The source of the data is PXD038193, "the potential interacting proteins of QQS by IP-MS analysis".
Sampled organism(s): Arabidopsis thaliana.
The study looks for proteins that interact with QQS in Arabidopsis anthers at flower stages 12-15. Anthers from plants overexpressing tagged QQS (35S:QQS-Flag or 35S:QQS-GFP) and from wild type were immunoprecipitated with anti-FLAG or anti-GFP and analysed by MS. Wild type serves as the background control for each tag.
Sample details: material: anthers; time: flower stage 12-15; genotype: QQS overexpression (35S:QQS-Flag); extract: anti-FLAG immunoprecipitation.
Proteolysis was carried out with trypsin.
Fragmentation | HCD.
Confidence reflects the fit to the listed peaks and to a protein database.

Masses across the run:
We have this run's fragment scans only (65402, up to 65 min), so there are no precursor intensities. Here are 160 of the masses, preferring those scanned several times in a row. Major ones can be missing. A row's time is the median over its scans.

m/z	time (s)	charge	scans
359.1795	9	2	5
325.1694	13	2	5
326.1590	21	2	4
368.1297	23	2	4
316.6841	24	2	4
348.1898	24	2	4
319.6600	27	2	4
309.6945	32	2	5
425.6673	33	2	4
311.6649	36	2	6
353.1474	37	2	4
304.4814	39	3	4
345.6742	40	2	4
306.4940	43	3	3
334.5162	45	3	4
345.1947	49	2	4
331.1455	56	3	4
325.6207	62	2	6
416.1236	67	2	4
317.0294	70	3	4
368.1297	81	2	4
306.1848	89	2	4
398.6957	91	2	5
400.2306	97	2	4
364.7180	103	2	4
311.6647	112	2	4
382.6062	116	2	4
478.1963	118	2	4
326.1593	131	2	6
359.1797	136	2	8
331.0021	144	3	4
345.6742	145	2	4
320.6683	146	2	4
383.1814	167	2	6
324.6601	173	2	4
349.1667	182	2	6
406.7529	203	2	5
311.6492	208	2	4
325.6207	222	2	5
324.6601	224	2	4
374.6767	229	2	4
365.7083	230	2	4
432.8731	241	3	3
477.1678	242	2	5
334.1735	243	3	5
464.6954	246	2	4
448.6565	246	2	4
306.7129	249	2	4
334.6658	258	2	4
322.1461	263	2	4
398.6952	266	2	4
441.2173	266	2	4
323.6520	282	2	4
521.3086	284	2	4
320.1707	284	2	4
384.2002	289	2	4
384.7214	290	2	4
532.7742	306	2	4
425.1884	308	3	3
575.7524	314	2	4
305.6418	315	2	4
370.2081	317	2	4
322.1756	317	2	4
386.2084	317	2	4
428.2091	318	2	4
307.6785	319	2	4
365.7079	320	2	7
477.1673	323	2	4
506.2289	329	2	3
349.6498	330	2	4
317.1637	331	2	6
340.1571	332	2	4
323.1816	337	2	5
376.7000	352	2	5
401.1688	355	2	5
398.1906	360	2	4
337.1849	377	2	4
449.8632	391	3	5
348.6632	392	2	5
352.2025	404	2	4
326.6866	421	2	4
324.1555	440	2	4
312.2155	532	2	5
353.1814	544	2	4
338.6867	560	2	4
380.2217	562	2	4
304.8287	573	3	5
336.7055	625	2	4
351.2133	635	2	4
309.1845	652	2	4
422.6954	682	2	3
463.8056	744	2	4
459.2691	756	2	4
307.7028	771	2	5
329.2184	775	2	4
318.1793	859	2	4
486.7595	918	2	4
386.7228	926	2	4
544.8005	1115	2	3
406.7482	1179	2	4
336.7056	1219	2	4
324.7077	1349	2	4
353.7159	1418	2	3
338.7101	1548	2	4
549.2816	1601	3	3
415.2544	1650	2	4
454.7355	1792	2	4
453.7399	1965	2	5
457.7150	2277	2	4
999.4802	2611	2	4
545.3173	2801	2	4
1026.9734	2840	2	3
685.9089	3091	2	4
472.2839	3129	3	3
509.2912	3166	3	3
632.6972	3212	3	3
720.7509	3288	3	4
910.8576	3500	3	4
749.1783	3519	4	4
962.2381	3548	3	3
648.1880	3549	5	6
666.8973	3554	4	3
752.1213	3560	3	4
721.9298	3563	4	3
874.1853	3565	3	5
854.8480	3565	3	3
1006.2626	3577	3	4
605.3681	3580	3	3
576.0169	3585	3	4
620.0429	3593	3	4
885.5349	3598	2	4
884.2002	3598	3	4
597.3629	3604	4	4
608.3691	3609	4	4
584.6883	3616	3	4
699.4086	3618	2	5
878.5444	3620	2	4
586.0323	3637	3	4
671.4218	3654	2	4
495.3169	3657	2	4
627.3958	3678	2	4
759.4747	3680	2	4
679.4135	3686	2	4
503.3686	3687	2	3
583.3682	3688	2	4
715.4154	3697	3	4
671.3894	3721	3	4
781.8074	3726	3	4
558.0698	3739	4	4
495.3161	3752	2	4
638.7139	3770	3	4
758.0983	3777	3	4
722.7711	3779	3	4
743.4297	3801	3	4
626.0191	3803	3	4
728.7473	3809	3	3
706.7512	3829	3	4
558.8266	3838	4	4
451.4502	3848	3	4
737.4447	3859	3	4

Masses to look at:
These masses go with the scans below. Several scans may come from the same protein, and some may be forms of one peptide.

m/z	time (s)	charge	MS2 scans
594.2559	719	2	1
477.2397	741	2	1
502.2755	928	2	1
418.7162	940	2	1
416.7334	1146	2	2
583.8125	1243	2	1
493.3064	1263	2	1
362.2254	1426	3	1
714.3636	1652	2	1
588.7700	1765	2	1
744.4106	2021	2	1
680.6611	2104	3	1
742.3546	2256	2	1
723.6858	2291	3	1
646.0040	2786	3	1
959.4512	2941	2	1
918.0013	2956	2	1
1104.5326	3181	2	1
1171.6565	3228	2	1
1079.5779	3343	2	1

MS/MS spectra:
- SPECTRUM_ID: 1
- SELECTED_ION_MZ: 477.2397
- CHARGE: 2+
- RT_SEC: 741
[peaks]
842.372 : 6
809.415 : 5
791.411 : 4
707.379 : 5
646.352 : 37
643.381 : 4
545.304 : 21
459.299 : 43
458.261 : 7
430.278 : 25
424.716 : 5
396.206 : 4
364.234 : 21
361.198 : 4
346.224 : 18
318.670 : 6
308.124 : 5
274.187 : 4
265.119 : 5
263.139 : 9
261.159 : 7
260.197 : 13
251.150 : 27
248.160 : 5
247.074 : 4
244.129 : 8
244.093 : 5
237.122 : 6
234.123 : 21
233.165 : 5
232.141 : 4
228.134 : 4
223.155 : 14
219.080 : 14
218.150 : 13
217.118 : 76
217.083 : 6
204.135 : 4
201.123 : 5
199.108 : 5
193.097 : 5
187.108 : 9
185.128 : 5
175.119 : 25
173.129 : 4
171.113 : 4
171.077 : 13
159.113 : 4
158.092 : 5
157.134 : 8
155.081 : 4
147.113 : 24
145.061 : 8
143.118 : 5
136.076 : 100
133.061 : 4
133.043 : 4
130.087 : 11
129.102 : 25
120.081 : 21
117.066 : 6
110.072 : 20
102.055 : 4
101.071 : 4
Marked peaks: y1 at 175.119; y2 at 274.187; y4 at 430.278; y5 at 545.304; y6 at 646.352; y7 at 809.415; b2 at 145.061; b3 at 308.124; y1-NH3 at 158.092; y7-H2O at 791.411; y7-H2O(2+) at 396.206; y8-H2O(2+) at 424.716; a2 at 117.066; immonium Y at 136.076
Best candidate: SGYTDGVVR
Match confidence: confident, 99%

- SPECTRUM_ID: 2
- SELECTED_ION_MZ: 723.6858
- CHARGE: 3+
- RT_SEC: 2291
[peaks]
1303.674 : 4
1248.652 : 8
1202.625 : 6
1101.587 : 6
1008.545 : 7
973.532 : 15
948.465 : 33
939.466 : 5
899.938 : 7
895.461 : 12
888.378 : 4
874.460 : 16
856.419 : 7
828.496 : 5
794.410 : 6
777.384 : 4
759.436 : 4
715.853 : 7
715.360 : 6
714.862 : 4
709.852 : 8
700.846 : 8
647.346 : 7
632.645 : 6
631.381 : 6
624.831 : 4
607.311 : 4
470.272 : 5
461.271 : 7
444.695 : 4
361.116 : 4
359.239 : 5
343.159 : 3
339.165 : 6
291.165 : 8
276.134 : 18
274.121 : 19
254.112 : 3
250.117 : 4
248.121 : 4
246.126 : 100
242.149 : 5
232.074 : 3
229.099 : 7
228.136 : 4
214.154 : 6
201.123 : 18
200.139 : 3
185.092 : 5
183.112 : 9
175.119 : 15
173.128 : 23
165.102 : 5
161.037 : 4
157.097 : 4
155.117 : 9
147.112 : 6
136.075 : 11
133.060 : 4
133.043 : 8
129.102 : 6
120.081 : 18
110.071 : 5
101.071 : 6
Marked peaks: y1 at 175.119; y7 at 647.346; y8 at 794.410; y9 at 895.461; y10 at 1008.545; y12 at 1202.625; y13 at 1303.674; y15(2+) at 777.384; y17(2+) at 856.419; y18(2+) at 899.938; y19(2+) at 948.465; y19(3+) at 632.645; b2 at 274.121; y19-H2O(2+) at 939.466; a1 at 133.043; a2 at 246.126; internal PS-CO at 157.097; internal IS-CO at 173.128; internal IS-H2O at 183.112; internal PS at 185.092; internal IS at 201.123; internal AGI at 242.149; internal PSSA at 343.159; immonium H at 110.071; immonium F at 120.081; immonium Y at 136.075
Best candidate: C[+57.0215]LPSSASYTGHLTFGSAGISR
Match confidence: confident, 99%

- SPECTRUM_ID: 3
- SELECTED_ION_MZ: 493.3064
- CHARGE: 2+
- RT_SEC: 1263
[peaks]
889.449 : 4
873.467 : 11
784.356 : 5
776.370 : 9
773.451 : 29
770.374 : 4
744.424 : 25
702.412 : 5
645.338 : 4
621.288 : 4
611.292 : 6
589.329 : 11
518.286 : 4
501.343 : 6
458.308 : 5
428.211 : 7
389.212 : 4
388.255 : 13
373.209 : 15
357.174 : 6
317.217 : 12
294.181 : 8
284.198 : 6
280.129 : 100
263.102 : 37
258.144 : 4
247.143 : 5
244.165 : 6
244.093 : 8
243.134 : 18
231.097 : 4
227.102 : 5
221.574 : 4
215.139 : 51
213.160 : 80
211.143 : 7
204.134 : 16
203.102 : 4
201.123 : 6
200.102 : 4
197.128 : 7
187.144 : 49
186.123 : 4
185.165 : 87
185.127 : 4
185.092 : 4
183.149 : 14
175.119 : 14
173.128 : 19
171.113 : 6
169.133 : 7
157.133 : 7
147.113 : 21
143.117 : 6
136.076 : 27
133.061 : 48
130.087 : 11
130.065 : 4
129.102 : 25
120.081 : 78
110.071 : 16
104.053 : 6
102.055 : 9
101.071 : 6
Marked peaks: y1 at 147.113; y4 at 389.212; y6 at 589.329; y7 at 702.412; y8 at 773.451; b2 at 213.160; b3 at 284.198; y1-H2O at 129.102; y1-NH3 at 130.087; y2-NH3 at 258.144; a2 at 185.165; immonium Q at 101.071
Best candidate: IVAITVGGQK
Match confidence: confident, 99%

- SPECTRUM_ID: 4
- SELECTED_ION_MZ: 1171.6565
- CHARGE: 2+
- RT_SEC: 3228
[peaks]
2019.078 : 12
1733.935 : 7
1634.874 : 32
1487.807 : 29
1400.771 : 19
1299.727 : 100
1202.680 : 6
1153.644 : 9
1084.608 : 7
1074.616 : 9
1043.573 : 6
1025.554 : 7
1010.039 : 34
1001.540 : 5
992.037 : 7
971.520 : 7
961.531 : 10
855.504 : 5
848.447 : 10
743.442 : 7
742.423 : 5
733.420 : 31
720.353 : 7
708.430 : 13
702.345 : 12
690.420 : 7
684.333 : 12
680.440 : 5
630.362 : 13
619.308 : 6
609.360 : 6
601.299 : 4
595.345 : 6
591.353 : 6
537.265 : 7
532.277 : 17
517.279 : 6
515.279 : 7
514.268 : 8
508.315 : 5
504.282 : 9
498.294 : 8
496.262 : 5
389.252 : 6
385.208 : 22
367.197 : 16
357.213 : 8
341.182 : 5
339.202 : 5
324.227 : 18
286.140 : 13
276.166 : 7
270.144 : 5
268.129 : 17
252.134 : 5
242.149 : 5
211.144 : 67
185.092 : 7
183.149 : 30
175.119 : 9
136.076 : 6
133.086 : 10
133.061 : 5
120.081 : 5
Marked peaks: y1 at 175.119; y2 at 276.166; y3 at 389.252; y7 at 733.420; y8 at 848.447; y9 at 961.531; y10 at 1074.616; y12 at 1202.680; y13 at 1299.727; y14 at 1400.771; y15 at 1487.807; y16 at 1634.874; y17 at 1733.935; y20 at 2019.078; y20(2+) at 1010.039; b2 at 211.144; b3 at 324.227; b5 at 508.315; b6 at 609.360; b7 at 708.430; b8 at 855.504; b10 at 1043.573; b6-H2O at 591.353; b7-H2O at 690.420; a2 at 183.149; internal PS at 185.092; internal GAL at 242.149; internal PST-H2O at 268.129; internal PST at 286.140; internal PGAL at 339.202; internal PSTV at 385.208; internal PSTVF at 532.277; internal PIPSTV at 595.345; internal PSTVFS at 619.308; immonium F at 120.081
Best candidate: LPIPSTVFSTPGALIDSGTVITR
Match confidence: confident, 99%

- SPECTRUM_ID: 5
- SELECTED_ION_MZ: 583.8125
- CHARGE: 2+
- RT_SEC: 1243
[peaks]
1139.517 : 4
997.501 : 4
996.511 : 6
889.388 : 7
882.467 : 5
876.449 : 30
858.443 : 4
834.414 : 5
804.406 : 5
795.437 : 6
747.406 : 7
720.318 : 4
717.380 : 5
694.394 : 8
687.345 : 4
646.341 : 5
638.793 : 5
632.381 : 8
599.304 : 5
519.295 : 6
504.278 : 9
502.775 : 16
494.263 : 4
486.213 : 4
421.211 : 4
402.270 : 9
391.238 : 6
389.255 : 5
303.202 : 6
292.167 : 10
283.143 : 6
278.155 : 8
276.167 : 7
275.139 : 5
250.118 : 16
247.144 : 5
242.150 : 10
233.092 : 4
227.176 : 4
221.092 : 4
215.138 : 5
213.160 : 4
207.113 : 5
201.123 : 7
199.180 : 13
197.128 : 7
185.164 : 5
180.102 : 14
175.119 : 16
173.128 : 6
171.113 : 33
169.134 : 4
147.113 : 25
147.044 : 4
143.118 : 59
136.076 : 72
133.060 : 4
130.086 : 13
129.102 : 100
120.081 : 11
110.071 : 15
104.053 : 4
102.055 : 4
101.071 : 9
Marked peaks: y1 at 175.119; y6 at 694.394; y7 at 795.437; y8 at 882.467; y9 at 996.511; b2 at 171.113; y4-NH3 at 519.295; a2 at 143.118; immonium F at 120.081
Best candidate: VANSTSATFLR
Match confidence: fairly confident, 85%

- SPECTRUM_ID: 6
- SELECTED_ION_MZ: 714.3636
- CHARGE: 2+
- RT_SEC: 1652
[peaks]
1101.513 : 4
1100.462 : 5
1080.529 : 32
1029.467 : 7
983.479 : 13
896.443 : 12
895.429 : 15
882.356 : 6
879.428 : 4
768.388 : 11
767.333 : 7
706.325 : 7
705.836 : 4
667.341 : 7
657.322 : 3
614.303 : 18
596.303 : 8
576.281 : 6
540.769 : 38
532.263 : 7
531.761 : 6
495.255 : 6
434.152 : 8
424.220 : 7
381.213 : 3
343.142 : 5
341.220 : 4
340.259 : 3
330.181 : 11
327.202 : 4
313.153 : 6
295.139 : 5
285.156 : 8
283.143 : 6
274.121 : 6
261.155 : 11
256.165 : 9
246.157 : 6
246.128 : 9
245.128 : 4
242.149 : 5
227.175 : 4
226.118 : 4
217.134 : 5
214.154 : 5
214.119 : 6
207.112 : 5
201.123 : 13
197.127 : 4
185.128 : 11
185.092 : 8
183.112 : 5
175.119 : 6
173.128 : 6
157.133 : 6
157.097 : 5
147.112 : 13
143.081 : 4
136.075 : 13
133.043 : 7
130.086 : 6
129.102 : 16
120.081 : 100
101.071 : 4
Marked peaks: y1 at 147.112; y2 at 261.155; y3 at 424.220; y4 at 495.255; y5 at 596.303; y6 at 667.341; y7 at 768.388; y8 at 896.443; y9 at 983.479; y10 at 1080.529; y10(2+) at 540.769; y11(2+) at 614.303; b2 at 201.123; y1-H2O at 129.102; y1-NH3 at 130.086; y10-H2O(2+) at 531.761; b2-H2O at 183.112; b3-H2O at 330.181; a2 at 173.128; internal PS-CO at 157.097; internal PS at 185.092; internal FP-CO at 217.134; internal FP at 245.128; immonium Q at 101.071; immonium F at 120.081; immonium Y at 136.075; y10-H2O(2+)+i at 532.263
Best candidate: LSFPSQTATAYNK
Match confidence: confident, 99%

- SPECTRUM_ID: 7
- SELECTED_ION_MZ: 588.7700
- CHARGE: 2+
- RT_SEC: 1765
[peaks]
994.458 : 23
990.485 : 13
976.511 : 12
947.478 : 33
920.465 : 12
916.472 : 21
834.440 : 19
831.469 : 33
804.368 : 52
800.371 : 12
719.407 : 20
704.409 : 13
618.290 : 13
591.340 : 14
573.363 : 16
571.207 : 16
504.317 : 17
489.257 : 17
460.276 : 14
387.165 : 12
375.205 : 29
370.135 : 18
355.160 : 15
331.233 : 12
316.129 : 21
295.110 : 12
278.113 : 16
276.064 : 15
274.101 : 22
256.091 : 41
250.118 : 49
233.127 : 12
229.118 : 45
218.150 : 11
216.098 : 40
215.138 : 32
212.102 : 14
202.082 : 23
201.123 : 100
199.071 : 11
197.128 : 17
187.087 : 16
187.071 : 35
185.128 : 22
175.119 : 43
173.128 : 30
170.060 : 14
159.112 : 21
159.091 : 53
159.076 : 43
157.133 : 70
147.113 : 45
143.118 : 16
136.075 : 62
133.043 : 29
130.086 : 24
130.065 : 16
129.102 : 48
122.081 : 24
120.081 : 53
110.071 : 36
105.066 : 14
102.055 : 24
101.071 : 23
Marked peaks: y1 at 147.113; y3 at 375.205; y5 at 618.290; y6 at 804.368; b2 at 187.071; b3 at 274.101; y1-H2O at 129.102; y1-NH3 at 130.086; b3-H2O at 256.091; b4-H2O at 355.160; a2 at 159.076; immonium E at 102.055; immonium W at 159.091
Best candidate: DASVWENPMK
Match confidence: confident, 99%
Further peaks fit a co-eluting peptide: VEDC[+57.0215]VIELAK/2 at m/z 588.30, with y2 at 218.150; b2 at 229.118; y3 at 331.233; y4 at 460.276; y5 at 573.363; y8 at 947.478

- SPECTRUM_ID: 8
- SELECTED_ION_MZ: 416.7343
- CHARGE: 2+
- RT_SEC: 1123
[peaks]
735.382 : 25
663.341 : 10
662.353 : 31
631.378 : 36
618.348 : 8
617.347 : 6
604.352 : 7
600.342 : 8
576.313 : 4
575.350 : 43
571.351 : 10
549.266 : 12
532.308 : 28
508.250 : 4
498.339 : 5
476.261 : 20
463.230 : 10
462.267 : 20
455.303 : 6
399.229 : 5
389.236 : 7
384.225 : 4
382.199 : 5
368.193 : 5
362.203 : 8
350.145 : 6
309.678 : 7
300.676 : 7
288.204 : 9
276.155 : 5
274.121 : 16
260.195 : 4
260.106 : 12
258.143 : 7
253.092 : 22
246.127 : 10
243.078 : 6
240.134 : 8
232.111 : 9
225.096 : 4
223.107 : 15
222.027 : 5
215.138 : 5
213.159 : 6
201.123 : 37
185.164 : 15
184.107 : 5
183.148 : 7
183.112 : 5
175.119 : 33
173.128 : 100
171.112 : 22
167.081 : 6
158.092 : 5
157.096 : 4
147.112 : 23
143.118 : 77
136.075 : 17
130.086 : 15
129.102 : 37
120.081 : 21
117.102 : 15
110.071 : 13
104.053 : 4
Marked peaks: y1 at 147.112; y2 at 276.155; y3 at 389.236; y4 at 549.266; y5 at 662.353; b2 at 171.112; y1-H2O at 129.102; y1-NH3 at 130.086; y2-H2O at 258.143; a2 at 143.118
Best candidate: AVLC[+57.0215]IEK
Match confidence: fairly confident, 90%

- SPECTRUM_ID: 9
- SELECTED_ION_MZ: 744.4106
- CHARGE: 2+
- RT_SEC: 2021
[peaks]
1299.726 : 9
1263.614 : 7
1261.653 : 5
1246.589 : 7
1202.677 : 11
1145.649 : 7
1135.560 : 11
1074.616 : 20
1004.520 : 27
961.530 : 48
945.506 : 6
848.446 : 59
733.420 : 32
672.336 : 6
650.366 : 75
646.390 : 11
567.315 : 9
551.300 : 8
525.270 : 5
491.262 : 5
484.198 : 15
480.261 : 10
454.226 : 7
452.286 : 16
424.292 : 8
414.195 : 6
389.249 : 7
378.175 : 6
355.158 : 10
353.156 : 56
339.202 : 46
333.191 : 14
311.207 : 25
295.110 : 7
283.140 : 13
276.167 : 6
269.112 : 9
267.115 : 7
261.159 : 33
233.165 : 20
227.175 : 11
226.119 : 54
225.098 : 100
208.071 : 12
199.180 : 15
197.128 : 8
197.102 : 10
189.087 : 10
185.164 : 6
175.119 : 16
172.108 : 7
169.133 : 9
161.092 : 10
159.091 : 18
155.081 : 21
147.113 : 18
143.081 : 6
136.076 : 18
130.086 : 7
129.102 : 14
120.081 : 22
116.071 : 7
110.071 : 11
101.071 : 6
Against scan 4, the neutral mass is about 854.49 Da lighter. Recurring here: scan 4's y2, y3, y7, y8, y9, y10, y12 and y13. Moved by the same mass: scan 4's b10 to 189.087 (b2 here).
Marked peaks: y1 at 175.119; y2 at 276.167; y3 at 389.249; y6 at 646.390; y7 at 733.420; y8 at 848.446; y9 at 961.530; y10 at 1074.616; y11 at 1145.649; y12 at 1202.677; y13 at 1299.726; y13(2+) at 650.366; b2 at 189.087; b5 at 414.195; a2 at 161.092; internal PGA at 226.119; internal PGAL at 339.202; internal PGALI at 452.286; internal PGALID at 567.315
Best candidate: STPGALIDSGTVITR
Match confidence: confident, 99%

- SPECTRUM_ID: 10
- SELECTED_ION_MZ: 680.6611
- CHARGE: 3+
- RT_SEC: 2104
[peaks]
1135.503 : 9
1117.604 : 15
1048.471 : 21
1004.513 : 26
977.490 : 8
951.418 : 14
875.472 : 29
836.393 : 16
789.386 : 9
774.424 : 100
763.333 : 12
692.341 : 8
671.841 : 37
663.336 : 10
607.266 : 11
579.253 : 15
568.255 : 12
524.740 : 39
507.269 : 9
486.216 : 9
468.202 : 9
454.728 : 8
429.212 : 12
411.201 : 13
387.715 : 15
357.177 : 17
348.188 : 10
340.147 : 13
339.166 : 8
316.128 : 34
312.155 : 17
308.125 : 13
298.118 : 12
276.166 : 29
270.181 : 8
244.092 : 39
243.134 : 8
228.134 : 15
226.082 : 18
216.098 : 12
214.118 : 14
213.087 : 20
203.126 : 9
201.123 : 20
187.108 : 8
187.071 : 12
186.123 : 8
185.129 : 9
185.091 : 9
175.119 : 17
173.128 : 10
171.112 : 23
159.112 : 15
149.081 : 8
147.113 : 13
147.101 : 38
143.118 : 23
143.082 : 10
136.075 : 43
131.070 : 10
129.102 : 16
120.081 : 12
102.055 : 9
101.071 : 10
Marked peaks: y1 at 147.113; y4 at 348.188; y6 at 579.253; y7 at 692.341; y9 at 836.393; y10 at 951.418; y11 at 1048.471; y11(2+) at 524.740; y12 at 1135.503; y12(2+) at 568.255; b3 at 308.125; y1-H2O at 129.102; y2-H2O at 186.123; y2-NH3 at 187.108; internal ASG at 216.098; internal VAV at 270.181; immonium Y at 136.075
Best candidate: SGYLNTVAVSPDGSLC[+57.0215]ASGGK
Match confidence: fairly confident, 90%

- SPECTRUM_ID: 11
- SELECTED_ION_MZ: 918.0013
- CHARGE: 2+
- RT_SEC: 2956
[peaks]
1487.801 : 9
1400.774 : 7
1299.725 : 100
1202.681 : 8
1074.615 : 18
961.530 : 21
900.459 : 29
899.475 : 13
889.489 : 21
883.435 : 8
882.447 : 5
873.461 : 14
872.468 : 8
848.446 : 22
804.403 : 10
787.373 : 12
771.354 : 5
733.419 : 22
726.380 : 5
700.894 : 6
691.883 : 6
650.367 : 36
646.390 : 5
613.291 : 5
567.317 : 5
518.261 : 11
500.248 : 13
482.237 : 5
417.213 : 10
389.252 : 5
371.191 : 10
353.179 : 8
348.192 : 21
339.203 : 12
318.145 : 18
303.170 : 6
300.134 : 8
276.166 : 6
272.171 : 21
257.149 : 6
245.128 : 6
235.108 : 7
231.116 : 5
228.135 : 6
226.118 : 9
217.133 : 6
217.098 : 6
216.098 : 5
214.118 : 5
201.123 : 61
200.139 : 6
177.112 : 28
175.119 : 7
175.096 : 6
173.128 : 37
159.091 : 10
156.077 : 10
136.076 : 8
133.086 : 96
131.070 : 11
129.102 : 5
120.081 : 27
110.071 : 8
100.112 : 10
Relative to scan 9, this peptide measures about 347.18 Da heavier. Shared peaks include that scan's y6, y7, y8, y9, y10, y12, y13 and y13(2+).
Marked peaks: y1 at 175.119; y2 at 276.166; y3 at 389.252; y6 at 646.390; y7 at 733.419; y8 at 848.446; y9 at 961.530; y10 at 1074.615; y12 at 1202.681; y13 at 1299.725; y13(2+) at 650.367; y14 at 1400.774; y14(2+) at 700.894; y15 at 1487.801; b2 at 201.123; b3 at 348.192; y14-H2O(2+) at 691.883; b4-H2O at 417.213; b5-H2O at 518.261; a2 at 173.128; internal FS-H2O at 217.098; internal PGA at 226.118; internal FS at 235.108; internal PGAL at 339.203; internal PGALID at 567.317; immonium F at 120.081
Best candidate: TVFSTPGALIDSGTVITR
Match confidence: confident, 99%

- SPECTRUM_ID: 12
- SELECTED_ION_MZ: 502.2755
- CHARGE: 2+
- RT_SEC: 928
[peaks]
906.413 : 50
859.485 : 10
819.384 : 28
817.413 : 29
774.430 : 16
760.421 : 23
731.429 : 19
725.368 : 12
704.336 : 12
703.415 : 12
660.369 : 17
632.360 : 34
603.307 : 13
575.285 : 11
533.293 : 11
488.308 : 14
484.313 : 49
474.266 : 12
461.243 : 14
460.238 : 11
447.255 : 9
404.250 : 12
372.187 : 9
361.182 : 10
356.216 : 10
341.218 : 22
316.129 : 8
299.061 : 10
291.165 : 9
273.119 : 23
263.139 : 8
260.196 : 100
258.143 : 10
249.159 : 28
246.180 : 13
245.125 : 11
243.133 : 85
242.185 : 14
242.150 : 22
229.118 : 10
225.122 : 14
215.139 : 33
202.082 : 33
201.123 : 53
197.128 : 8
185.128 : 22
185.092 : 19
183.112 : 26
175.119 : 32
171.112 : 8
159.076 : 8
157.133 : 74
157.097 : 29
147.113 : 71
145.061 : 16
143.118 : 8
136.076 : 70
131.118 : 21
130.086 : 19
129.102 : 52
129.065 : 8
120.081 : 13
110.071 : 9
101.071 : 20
Marked peaks: y1 at 147.113; y3 at 291.165; y4 at 404.250; y5 at 533.293; y6 at 632.360; y7 at 731.429; y9 at 859.485; b2 at 145.061; b3 at 202.082; b4 at 273.119; b5 at 372.187; y1-H2O at 129.102; y1-NH3 at 130.086; y5-H2O(2+) at 258.143; a4 at 245.125
Best candidate: SGGAVVELGSK
Match confidence: confident, 99%

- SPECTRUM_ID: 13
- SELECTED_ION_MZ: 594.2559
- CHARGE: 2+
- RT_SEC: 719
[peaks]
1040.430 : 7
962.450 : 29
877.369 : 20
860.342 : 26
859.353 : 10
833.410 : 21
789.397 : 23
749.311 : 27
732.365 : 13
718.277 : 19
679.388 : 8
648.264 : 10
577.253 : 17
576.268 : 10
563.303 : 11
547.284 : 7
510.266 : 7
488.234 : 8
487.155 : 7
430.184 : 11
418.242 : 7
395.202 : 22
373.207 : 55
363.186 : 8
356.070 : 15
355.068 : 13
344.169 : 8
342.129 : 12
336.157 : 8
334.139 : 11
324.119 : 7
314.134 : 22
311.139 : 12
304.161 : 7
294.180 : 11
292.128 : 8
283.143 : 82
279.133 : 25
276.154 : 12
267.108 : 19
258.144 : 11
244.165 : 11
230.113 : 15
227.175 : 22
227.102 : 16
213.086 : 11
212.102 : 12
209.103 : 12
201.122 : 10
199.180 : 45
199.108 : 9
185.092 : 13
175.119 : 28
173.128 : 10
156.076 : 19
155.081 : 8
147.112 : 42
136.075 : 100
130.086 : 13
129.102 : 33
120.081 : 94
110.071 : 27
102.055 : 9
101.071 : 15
Marked peaks: y1 at 147.112; y2 at 276.154; y3 at 373.207; y4 at 488.234; y5 at 648.264; y6 at 749.311; y7 at 877.369; y8 at 1040.430; b2 at 311.139; y1-H2O at 129.102; y1-NH3 at 130.086; y2-H2O at 258.144; y7-H2O at 859.353; y7-NH3 at 860.342; y7-H2O(2+) at 430.184; a2 at 283.143; internal DP-CO at 185.092; internal PE-CO at 199.108; internal QT-H2O at 212.102; internal DP at 213.086; internal PE at 227.102; internal QT at 230.113; internal YQ at 292.128; internal DPE-H2O at 324.119; internal DPE at 342.129; immonium Q at 101.071; immonium E at 102.055; immonium F at 120.081; immonium Y at 136.075
Best candidate: FYQTC[+57.0215]DPEK
Match confidence: confident, 99%
Further peaks fit a co-eluting peptide: LLETGQEATAR/2 at m/z 594.82, with y1 at 175.119; b2 at 227.175; y4 at 418.242; y5 at 547.284; y7 at 732.365; y8 at 833.410; y9 at 962.450

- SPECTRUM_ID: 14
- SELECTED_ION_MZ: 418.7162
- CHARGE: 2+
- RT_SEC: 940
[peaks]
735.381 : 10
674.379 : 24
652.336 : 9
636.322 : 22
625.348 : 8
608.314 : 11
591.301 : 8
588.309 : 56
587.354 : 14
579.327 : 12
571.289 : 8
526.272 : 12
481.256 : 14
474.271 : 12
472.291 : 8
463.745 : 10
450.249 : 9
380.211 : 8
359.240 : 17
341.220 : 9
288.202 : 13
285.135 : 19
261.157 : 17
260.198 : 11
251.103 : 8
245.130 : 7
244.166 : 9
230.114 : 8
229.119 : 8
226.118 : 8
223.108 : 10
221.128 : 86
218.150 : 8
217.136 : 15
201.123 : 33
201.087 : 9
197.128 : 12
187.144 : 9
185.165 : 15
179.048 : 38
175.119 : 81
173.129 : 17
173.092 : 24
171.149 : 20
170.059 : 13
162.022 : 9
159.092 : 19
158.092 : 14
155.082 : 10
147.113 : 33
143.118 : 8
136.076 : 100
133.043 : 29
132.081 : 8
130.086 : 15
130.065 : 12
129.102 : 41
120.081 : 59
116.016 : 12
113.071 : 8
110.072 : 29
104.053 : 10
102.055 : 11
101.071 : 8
Marked peaks: y1 at 175.119; y2 at 288.202; y3 at 359.240; y4 at 474.271; y5 at 588.309; y6 at 735.381; y1-NH3 at 158.092; y5-NH3 at 571.289; a2 at 221.128; immonium F at 120.081
Best candidate: TFNDALR
Match confidence: confident, 99%

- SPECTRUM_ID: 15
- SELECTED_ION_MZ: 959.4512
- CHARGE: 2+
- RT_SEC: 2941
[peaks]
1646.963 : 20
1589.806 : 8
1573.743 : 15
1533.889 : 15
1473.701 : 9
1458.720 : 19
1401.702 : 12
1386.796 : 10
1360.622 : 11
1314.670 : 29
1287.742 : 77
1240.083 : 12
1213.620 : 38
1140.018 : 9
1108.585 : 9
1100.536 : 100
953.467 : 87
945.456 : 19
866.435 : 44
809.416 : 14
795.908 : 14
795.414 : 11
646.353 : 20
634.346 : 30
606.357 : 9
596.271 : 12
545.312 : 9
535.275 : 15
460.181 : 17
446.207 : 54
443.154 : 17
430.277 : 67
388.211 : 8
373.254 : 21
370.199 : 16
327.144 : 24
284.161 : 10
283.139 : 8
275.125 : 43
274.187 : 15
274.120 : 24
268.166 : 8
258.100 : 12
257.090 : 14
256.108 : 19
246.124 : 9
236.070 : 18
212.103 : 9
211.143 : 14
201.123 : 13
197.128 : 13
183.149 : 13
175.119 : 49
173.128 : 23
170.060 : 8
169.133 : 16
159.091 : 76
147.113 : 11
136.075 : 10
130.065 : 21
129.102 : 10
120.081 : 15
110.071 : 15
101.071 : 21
Compared with scan 1, this peptide measures about 964.42 Da heavier. Shared peaks include that scan's y1, y2, y4, y6 and y7.
Marked peaks: y1 at 175.119; y2 at 274.187; y3 at 373.254; y4 at 430.277; y6 at 646.353; y7 at 809.416; y8 at 866.435; y9 at 953.467; y10 at 1100.536; y11 at 1213.620; y12 at 1314.670; y13 at 1401.702; y14 at 1458.720; y15 at 1573.743; b2 at 274.120; b4 at 460.181; b2-H2O at 256.108; b3-H2O at 327.144; a2 at 246.124; immonium F at 120.081; immonium Y at 136.075; immonium W at 159.091
Best candidate: WSADGSTLFSGYTDGVVR
Match confidence: confident, 99%

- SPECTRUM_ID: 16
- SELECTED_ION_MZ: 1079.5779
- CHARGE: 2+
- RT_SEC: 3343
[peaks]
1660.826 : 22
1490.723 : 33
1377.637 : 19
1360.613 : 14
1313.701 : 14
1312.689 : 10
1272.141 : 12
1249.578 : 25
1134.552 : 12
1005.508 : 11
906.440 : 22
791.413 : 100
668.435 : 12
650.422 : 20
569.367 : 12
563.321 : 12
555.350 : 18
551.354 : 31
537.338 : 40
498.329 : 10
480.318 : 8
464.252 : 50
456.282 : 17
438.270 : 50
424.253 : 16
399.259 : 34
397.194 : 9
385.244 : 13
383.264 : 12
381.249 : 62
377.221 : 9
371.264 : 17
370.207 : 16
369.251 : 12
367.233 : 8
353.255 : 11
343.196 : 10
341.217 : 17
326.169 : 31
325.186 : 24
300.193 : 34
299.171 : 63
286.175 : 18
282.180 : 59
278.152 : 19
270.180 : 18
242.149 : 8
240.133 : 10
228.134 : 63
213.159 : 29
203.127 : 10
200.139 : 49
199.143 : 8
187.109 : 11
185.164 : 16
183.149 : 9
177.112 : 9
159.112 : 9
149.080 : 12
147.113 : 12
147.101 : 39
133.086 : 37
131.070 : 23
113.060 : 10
Marked peaks: y1 at 147.113; y2 at 278.152; y3 at 377.221; y4 at 464.252; y5 at 563.321; y7 at 791.413; y8 at 906.440; y9 at 1005.508; y10 at 1134.552; y11 at 1249.578; y12 at 1377.637; y13 at 1490.723; y15 at 1660.826; b2 at 213.159; b3 at 300.193; b4 at 399.259; b5 at 498.329; b6 at 555.350; b7 at 668.435; y12-NH3 at 1360.613; b3-H2O at 282.180; b4-H2O at 381.249; b5-H2O at 480.318; b6-H2O at 537.338; b7-H2O at 650.422; a2 at 185.164; a4 at 371.264; internal SV-CO at 159.112; internal SV at 187.109; internal VV at 199.143; internal LQ at 242.149; internal VGI at 270.180; internal SVV at 286.175; internal SVVG at 343.196; internal VVGI at 369.251; internal VGIL at 383.264
Best candidate: VLSVVGILQDEVDPMVSVMK
Match confidence: confident, 99%

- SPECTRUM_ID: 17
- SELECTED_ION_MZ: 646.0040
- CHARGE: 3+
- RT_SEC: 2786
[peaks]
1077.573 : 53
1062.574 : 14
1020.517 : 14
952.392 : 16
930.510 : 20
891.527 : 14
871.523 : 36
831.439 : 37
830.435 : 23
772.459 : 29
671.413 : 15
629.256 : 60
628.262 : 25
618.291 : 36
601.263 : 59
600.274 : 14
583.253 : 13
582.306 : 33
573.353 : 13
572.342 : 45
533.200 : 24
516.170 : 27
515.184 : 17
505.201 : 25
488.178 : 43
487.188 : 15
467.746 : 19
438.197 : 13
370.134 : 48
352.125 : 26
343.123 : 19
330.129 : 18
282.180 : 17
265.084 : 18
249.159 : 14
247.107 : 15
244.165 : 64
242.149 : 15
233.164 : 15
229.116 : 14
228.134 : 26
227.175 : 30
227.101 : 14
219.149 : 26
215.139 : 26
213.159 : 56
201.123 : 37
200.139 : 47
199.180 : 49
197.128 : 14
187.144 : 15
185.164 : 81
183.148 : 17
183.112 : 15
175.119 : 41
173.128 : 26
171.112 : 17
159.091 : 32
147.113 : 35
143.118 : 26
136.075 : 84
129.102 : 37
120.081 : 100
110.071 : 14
Marked peaks: y1 at 147.113; y2 at 244.165; y6 at 572.342; y7 at 671.413; y8 at 772.459; y9 at 871.523; b10 at 952.392; y1-H2O at 129.102; y5-H2O(2+) at 249.159; y17-NH3(2+) at 830.435; b4-H2O at 343.123; b7-H2O at 600.274; internal GLG at 228.134; immonium Y at 136.075
Best candidate: DGSTLGSGNYIVTVGLGTPK
Match confidence: fairly confident, 90%

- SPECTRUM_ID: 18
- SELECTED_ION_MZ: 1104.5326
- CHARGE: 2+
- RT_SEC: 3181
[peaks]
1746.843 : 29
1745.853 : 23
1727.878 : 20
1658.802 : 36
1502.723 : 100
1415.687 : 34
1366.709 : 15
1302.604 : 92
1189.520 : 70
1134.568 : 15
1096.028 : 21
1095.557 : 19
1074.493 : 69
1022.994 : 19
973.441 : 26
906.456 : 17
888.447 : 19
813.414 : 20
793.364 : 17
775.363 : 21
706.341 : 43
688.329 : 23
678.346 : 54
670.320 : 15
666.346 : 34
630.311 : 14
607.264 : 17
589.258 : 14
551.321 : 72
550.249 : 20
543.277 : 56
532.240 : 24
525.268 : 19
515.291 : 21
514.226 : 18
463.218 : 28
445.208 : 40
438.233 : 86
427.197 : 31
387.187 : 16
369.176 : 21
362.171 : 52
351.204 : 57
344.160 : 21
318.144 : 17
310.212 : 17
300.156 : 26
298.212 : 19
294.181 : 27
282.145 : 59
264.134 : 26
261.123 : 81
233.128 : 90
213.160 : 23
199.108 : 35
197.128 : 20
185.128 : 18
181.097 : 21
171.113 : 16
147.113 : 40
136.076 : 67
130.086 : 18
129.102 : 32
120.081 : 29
Marked peaks: y1 at 147.113; y2 at 294.181; y3 at 351.204; y4 at 438.233; y5 at 551.321; y6 at 666.346; y7 at 813.414; y8 at 973.441; y9 at 1074.493; y10 at 1189.520; y11 at 1302.604; y12 at 1415.687; y13 at 1502.723; y15 at 1658.802; y16 at 1745.853; y19(2+) at 1022.994; b2 at 261.123; b3 at 362.171; b4 at 463.218; b5 at 550.249; b7 at 706.341; b9 at 906.456; b11 at 1134.568; y1-H2O at 129.102; y1-NH3 at 130.086; b3-H2O at 344.160; b4-H2O at 445.208; b5-H2O at 532.240; b6-H2O at 589.258; b7-H2O at 688.329; b8-H2O at 775.363; b9-H2O at 888.447; a2 at 233.128; a7 at 678.346; internal PT-CO at 171.113; internal PT-H2O at 181.097; internal PT at 199.108; internal PTT-H2O at 282.145; internal PTT at 300.156; internal PTTS at 387.187; internal PTTSGV at 543.277; immonium F at 120.081; immonium Y at 136.076; y16+i at 1746.843
Best candidate: YPTTSGVSILDTC[+57.0215]FDLSGFK
Match confidence: confident, 99%

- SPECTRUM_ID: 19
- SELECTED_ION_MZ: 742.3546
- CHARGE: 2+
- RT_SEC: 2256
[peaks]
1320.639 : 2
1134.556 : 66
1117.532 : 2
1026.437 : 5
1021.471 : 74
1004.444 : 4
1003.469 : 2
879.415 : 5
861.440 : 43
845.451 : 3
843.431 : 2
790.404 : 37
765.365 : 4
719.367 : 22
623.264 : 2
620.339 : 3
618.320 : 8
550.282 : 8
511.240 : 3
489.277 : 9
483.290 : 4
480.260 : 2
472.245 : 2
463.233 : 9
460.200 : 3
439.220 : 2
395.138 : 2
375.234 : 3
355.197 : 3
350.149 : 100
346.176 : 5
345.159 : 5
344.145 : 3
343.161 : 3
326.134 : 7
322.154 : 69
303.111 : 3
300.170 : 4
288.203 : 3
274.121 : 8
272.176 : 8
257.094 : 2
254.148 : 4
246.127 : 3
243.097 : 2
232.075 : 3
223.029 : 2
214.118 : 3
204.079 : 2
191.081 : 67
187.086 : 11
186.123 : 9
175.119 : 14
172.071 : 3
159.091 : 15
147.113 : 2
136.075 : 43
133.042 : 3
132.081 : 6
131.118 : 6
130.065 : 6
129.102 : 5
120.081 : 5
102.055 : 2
Marked peaks: y1 at 175.119; y2 at 288.203; y3 at 375.234; y4 at 489.277; y5 at 618.320; y6 at 719.367; y7 at 790.404; y8 at 861.440; y9 at 1021.471; y9(2+) at 511.240; y10 at 1134.556; y11 at 1320.639; b2 at 350.149; b3 at 463.233; b4 at 623.264; y8-H2O at 843.431; y9-H2O at 1003.469; y9-NH3 at 1004.444; y10-NH3 at 1117.532; a2 at 322.154; internal C[+57.0215]A-CO at 204.079; internal C[+57.0215]A at 232.075; internal LC[+57.0215]-CO at 246.127; internal WL-CO at 272.176; internal LC[+57.0215] at 274.121; internal WL at 300.170; internal C[+57.0215]AA at 303.111; internal LC[+57.0215]A at 345.159; internal WLC[+57.0215] at 460.200; immonium E at 102.055; immonium C(cam) at 133.042; immonium Y at 136.075; immonium W at 159.091
Best candidate: YWLC[+57.0215]AATENSIR
Match confidence: confident, 99%

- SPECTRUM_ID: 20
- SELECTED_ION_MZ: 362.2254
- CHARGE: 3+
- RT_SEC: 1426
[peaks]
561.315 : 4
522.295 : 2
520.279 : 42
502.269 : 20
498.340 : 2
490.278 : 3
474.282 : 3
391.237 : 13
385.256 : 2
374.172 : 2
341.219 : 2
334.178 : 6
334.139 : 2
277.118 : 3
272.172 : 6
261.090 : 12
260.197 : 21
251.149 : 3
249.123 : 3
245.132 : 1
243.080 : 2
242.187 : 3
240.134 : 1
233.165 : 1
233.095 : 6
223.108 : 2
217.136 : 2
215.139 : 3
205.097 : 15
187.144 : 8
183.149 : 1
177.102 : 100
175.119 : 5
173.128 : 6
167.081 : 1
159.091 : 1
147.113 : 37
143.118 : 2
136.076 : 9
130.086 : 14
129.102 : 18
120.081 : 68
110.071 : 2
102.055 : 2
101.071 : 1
Marked peaks: y1 at 175.119; y2 at 272.172; y3 at 385.256; y4 at 498.340; b2 at 251.149; b5 at 490.278; immonium H at 110.071
Best candidate: LHPAAPLIPR
Match confidence: fairly confident, 90%

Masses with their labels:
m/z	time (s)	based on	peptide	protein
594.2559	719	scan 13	FYQTC[+57.0215]DPEK	AL6
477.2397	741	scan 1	SGYTDGVVR	RACK1C
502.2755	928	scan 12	SGGAVVELGSK	At5g10770
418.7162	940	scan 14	TFNDALR	CYP76C3
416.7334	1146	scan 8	AVLC[+57.0215]IEK	CYP76C3
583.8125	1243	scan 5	VANSTSATFLR	RPT2A (or a close relative)
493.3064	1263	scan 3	IVAITVGGQK	At5g10770
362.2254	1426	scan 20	LHPAAPLIPR	CYP76C3
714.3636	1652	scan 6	LSFPSQTATAYNK	At5g10770
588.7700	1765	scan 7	DASVWENPMK	CYP76C3
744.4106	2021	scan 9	STPGALIDSGTVITR	At5g10770
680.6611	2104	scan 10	SGYLNTVAVSPDGSLC[+57.0215]ASGGK	RACK1C (or a close relative)
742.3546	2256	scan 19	YWLC[+57.0215]AATENSIR	RACK1C (or a close relative)
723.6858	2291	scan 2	C[+57.0215]LPSSASYTGHLTFGSAGISR	At5g10770
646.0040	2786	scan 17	DGSTLGSGNYIVTVGLGTPK	At5g10770
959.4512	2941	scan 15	WSADGSTLFSGYTDGVVR	RACK1C
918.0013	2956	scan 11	TVFSTPGALIDSGTVITR	At5g10770
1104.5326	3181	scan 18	YPTTSGVSILDTC[+57.0215]FDLSGFK	At5g10770
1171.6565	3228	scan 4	LPIPSTVFSTPGALIDSGTVITR	At5g10770
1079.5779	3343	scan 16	VLSVVGILQDEVDPMVSVMK	RPT2A (or a close relative)

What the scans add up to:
- Scans 1, 10, 15 and 19: 4 peptides of Small ribosomal subunit protein RACK1x (RACK1C, Q9LV28). These scans cover residues 193-213, 247-258 and 302-319 of its 326 residues. 2 of the peptides could also come from a close relative.
- Scans 2, 3, 4, 6, 9, 11, 12, 17 and 18: 9 peptides of Aspartyl protease family protein At5g10770 (At5g10770, Q8S9J6). These scans cover residues 123-142, 269-281, 286-306, 327-359, 379-398 and 410-420 of its 474 residues.
- Scans 5 and 16: 2 peptides of 26S proteasome regulatory subunit 4 homolog A (RPT2A, Q9SZD4). These scans cover residues 159-178 and 242-252 of its 443 residues. Each could also come from a close relative.
- Scans 7, 8, 14 and 20: 4 peptides of Cytochrome P450 76C3 (CYP76C3, O64638). These scans cover residues 106-112, 245-251, 374-383 and 412-421 of its 515 residues.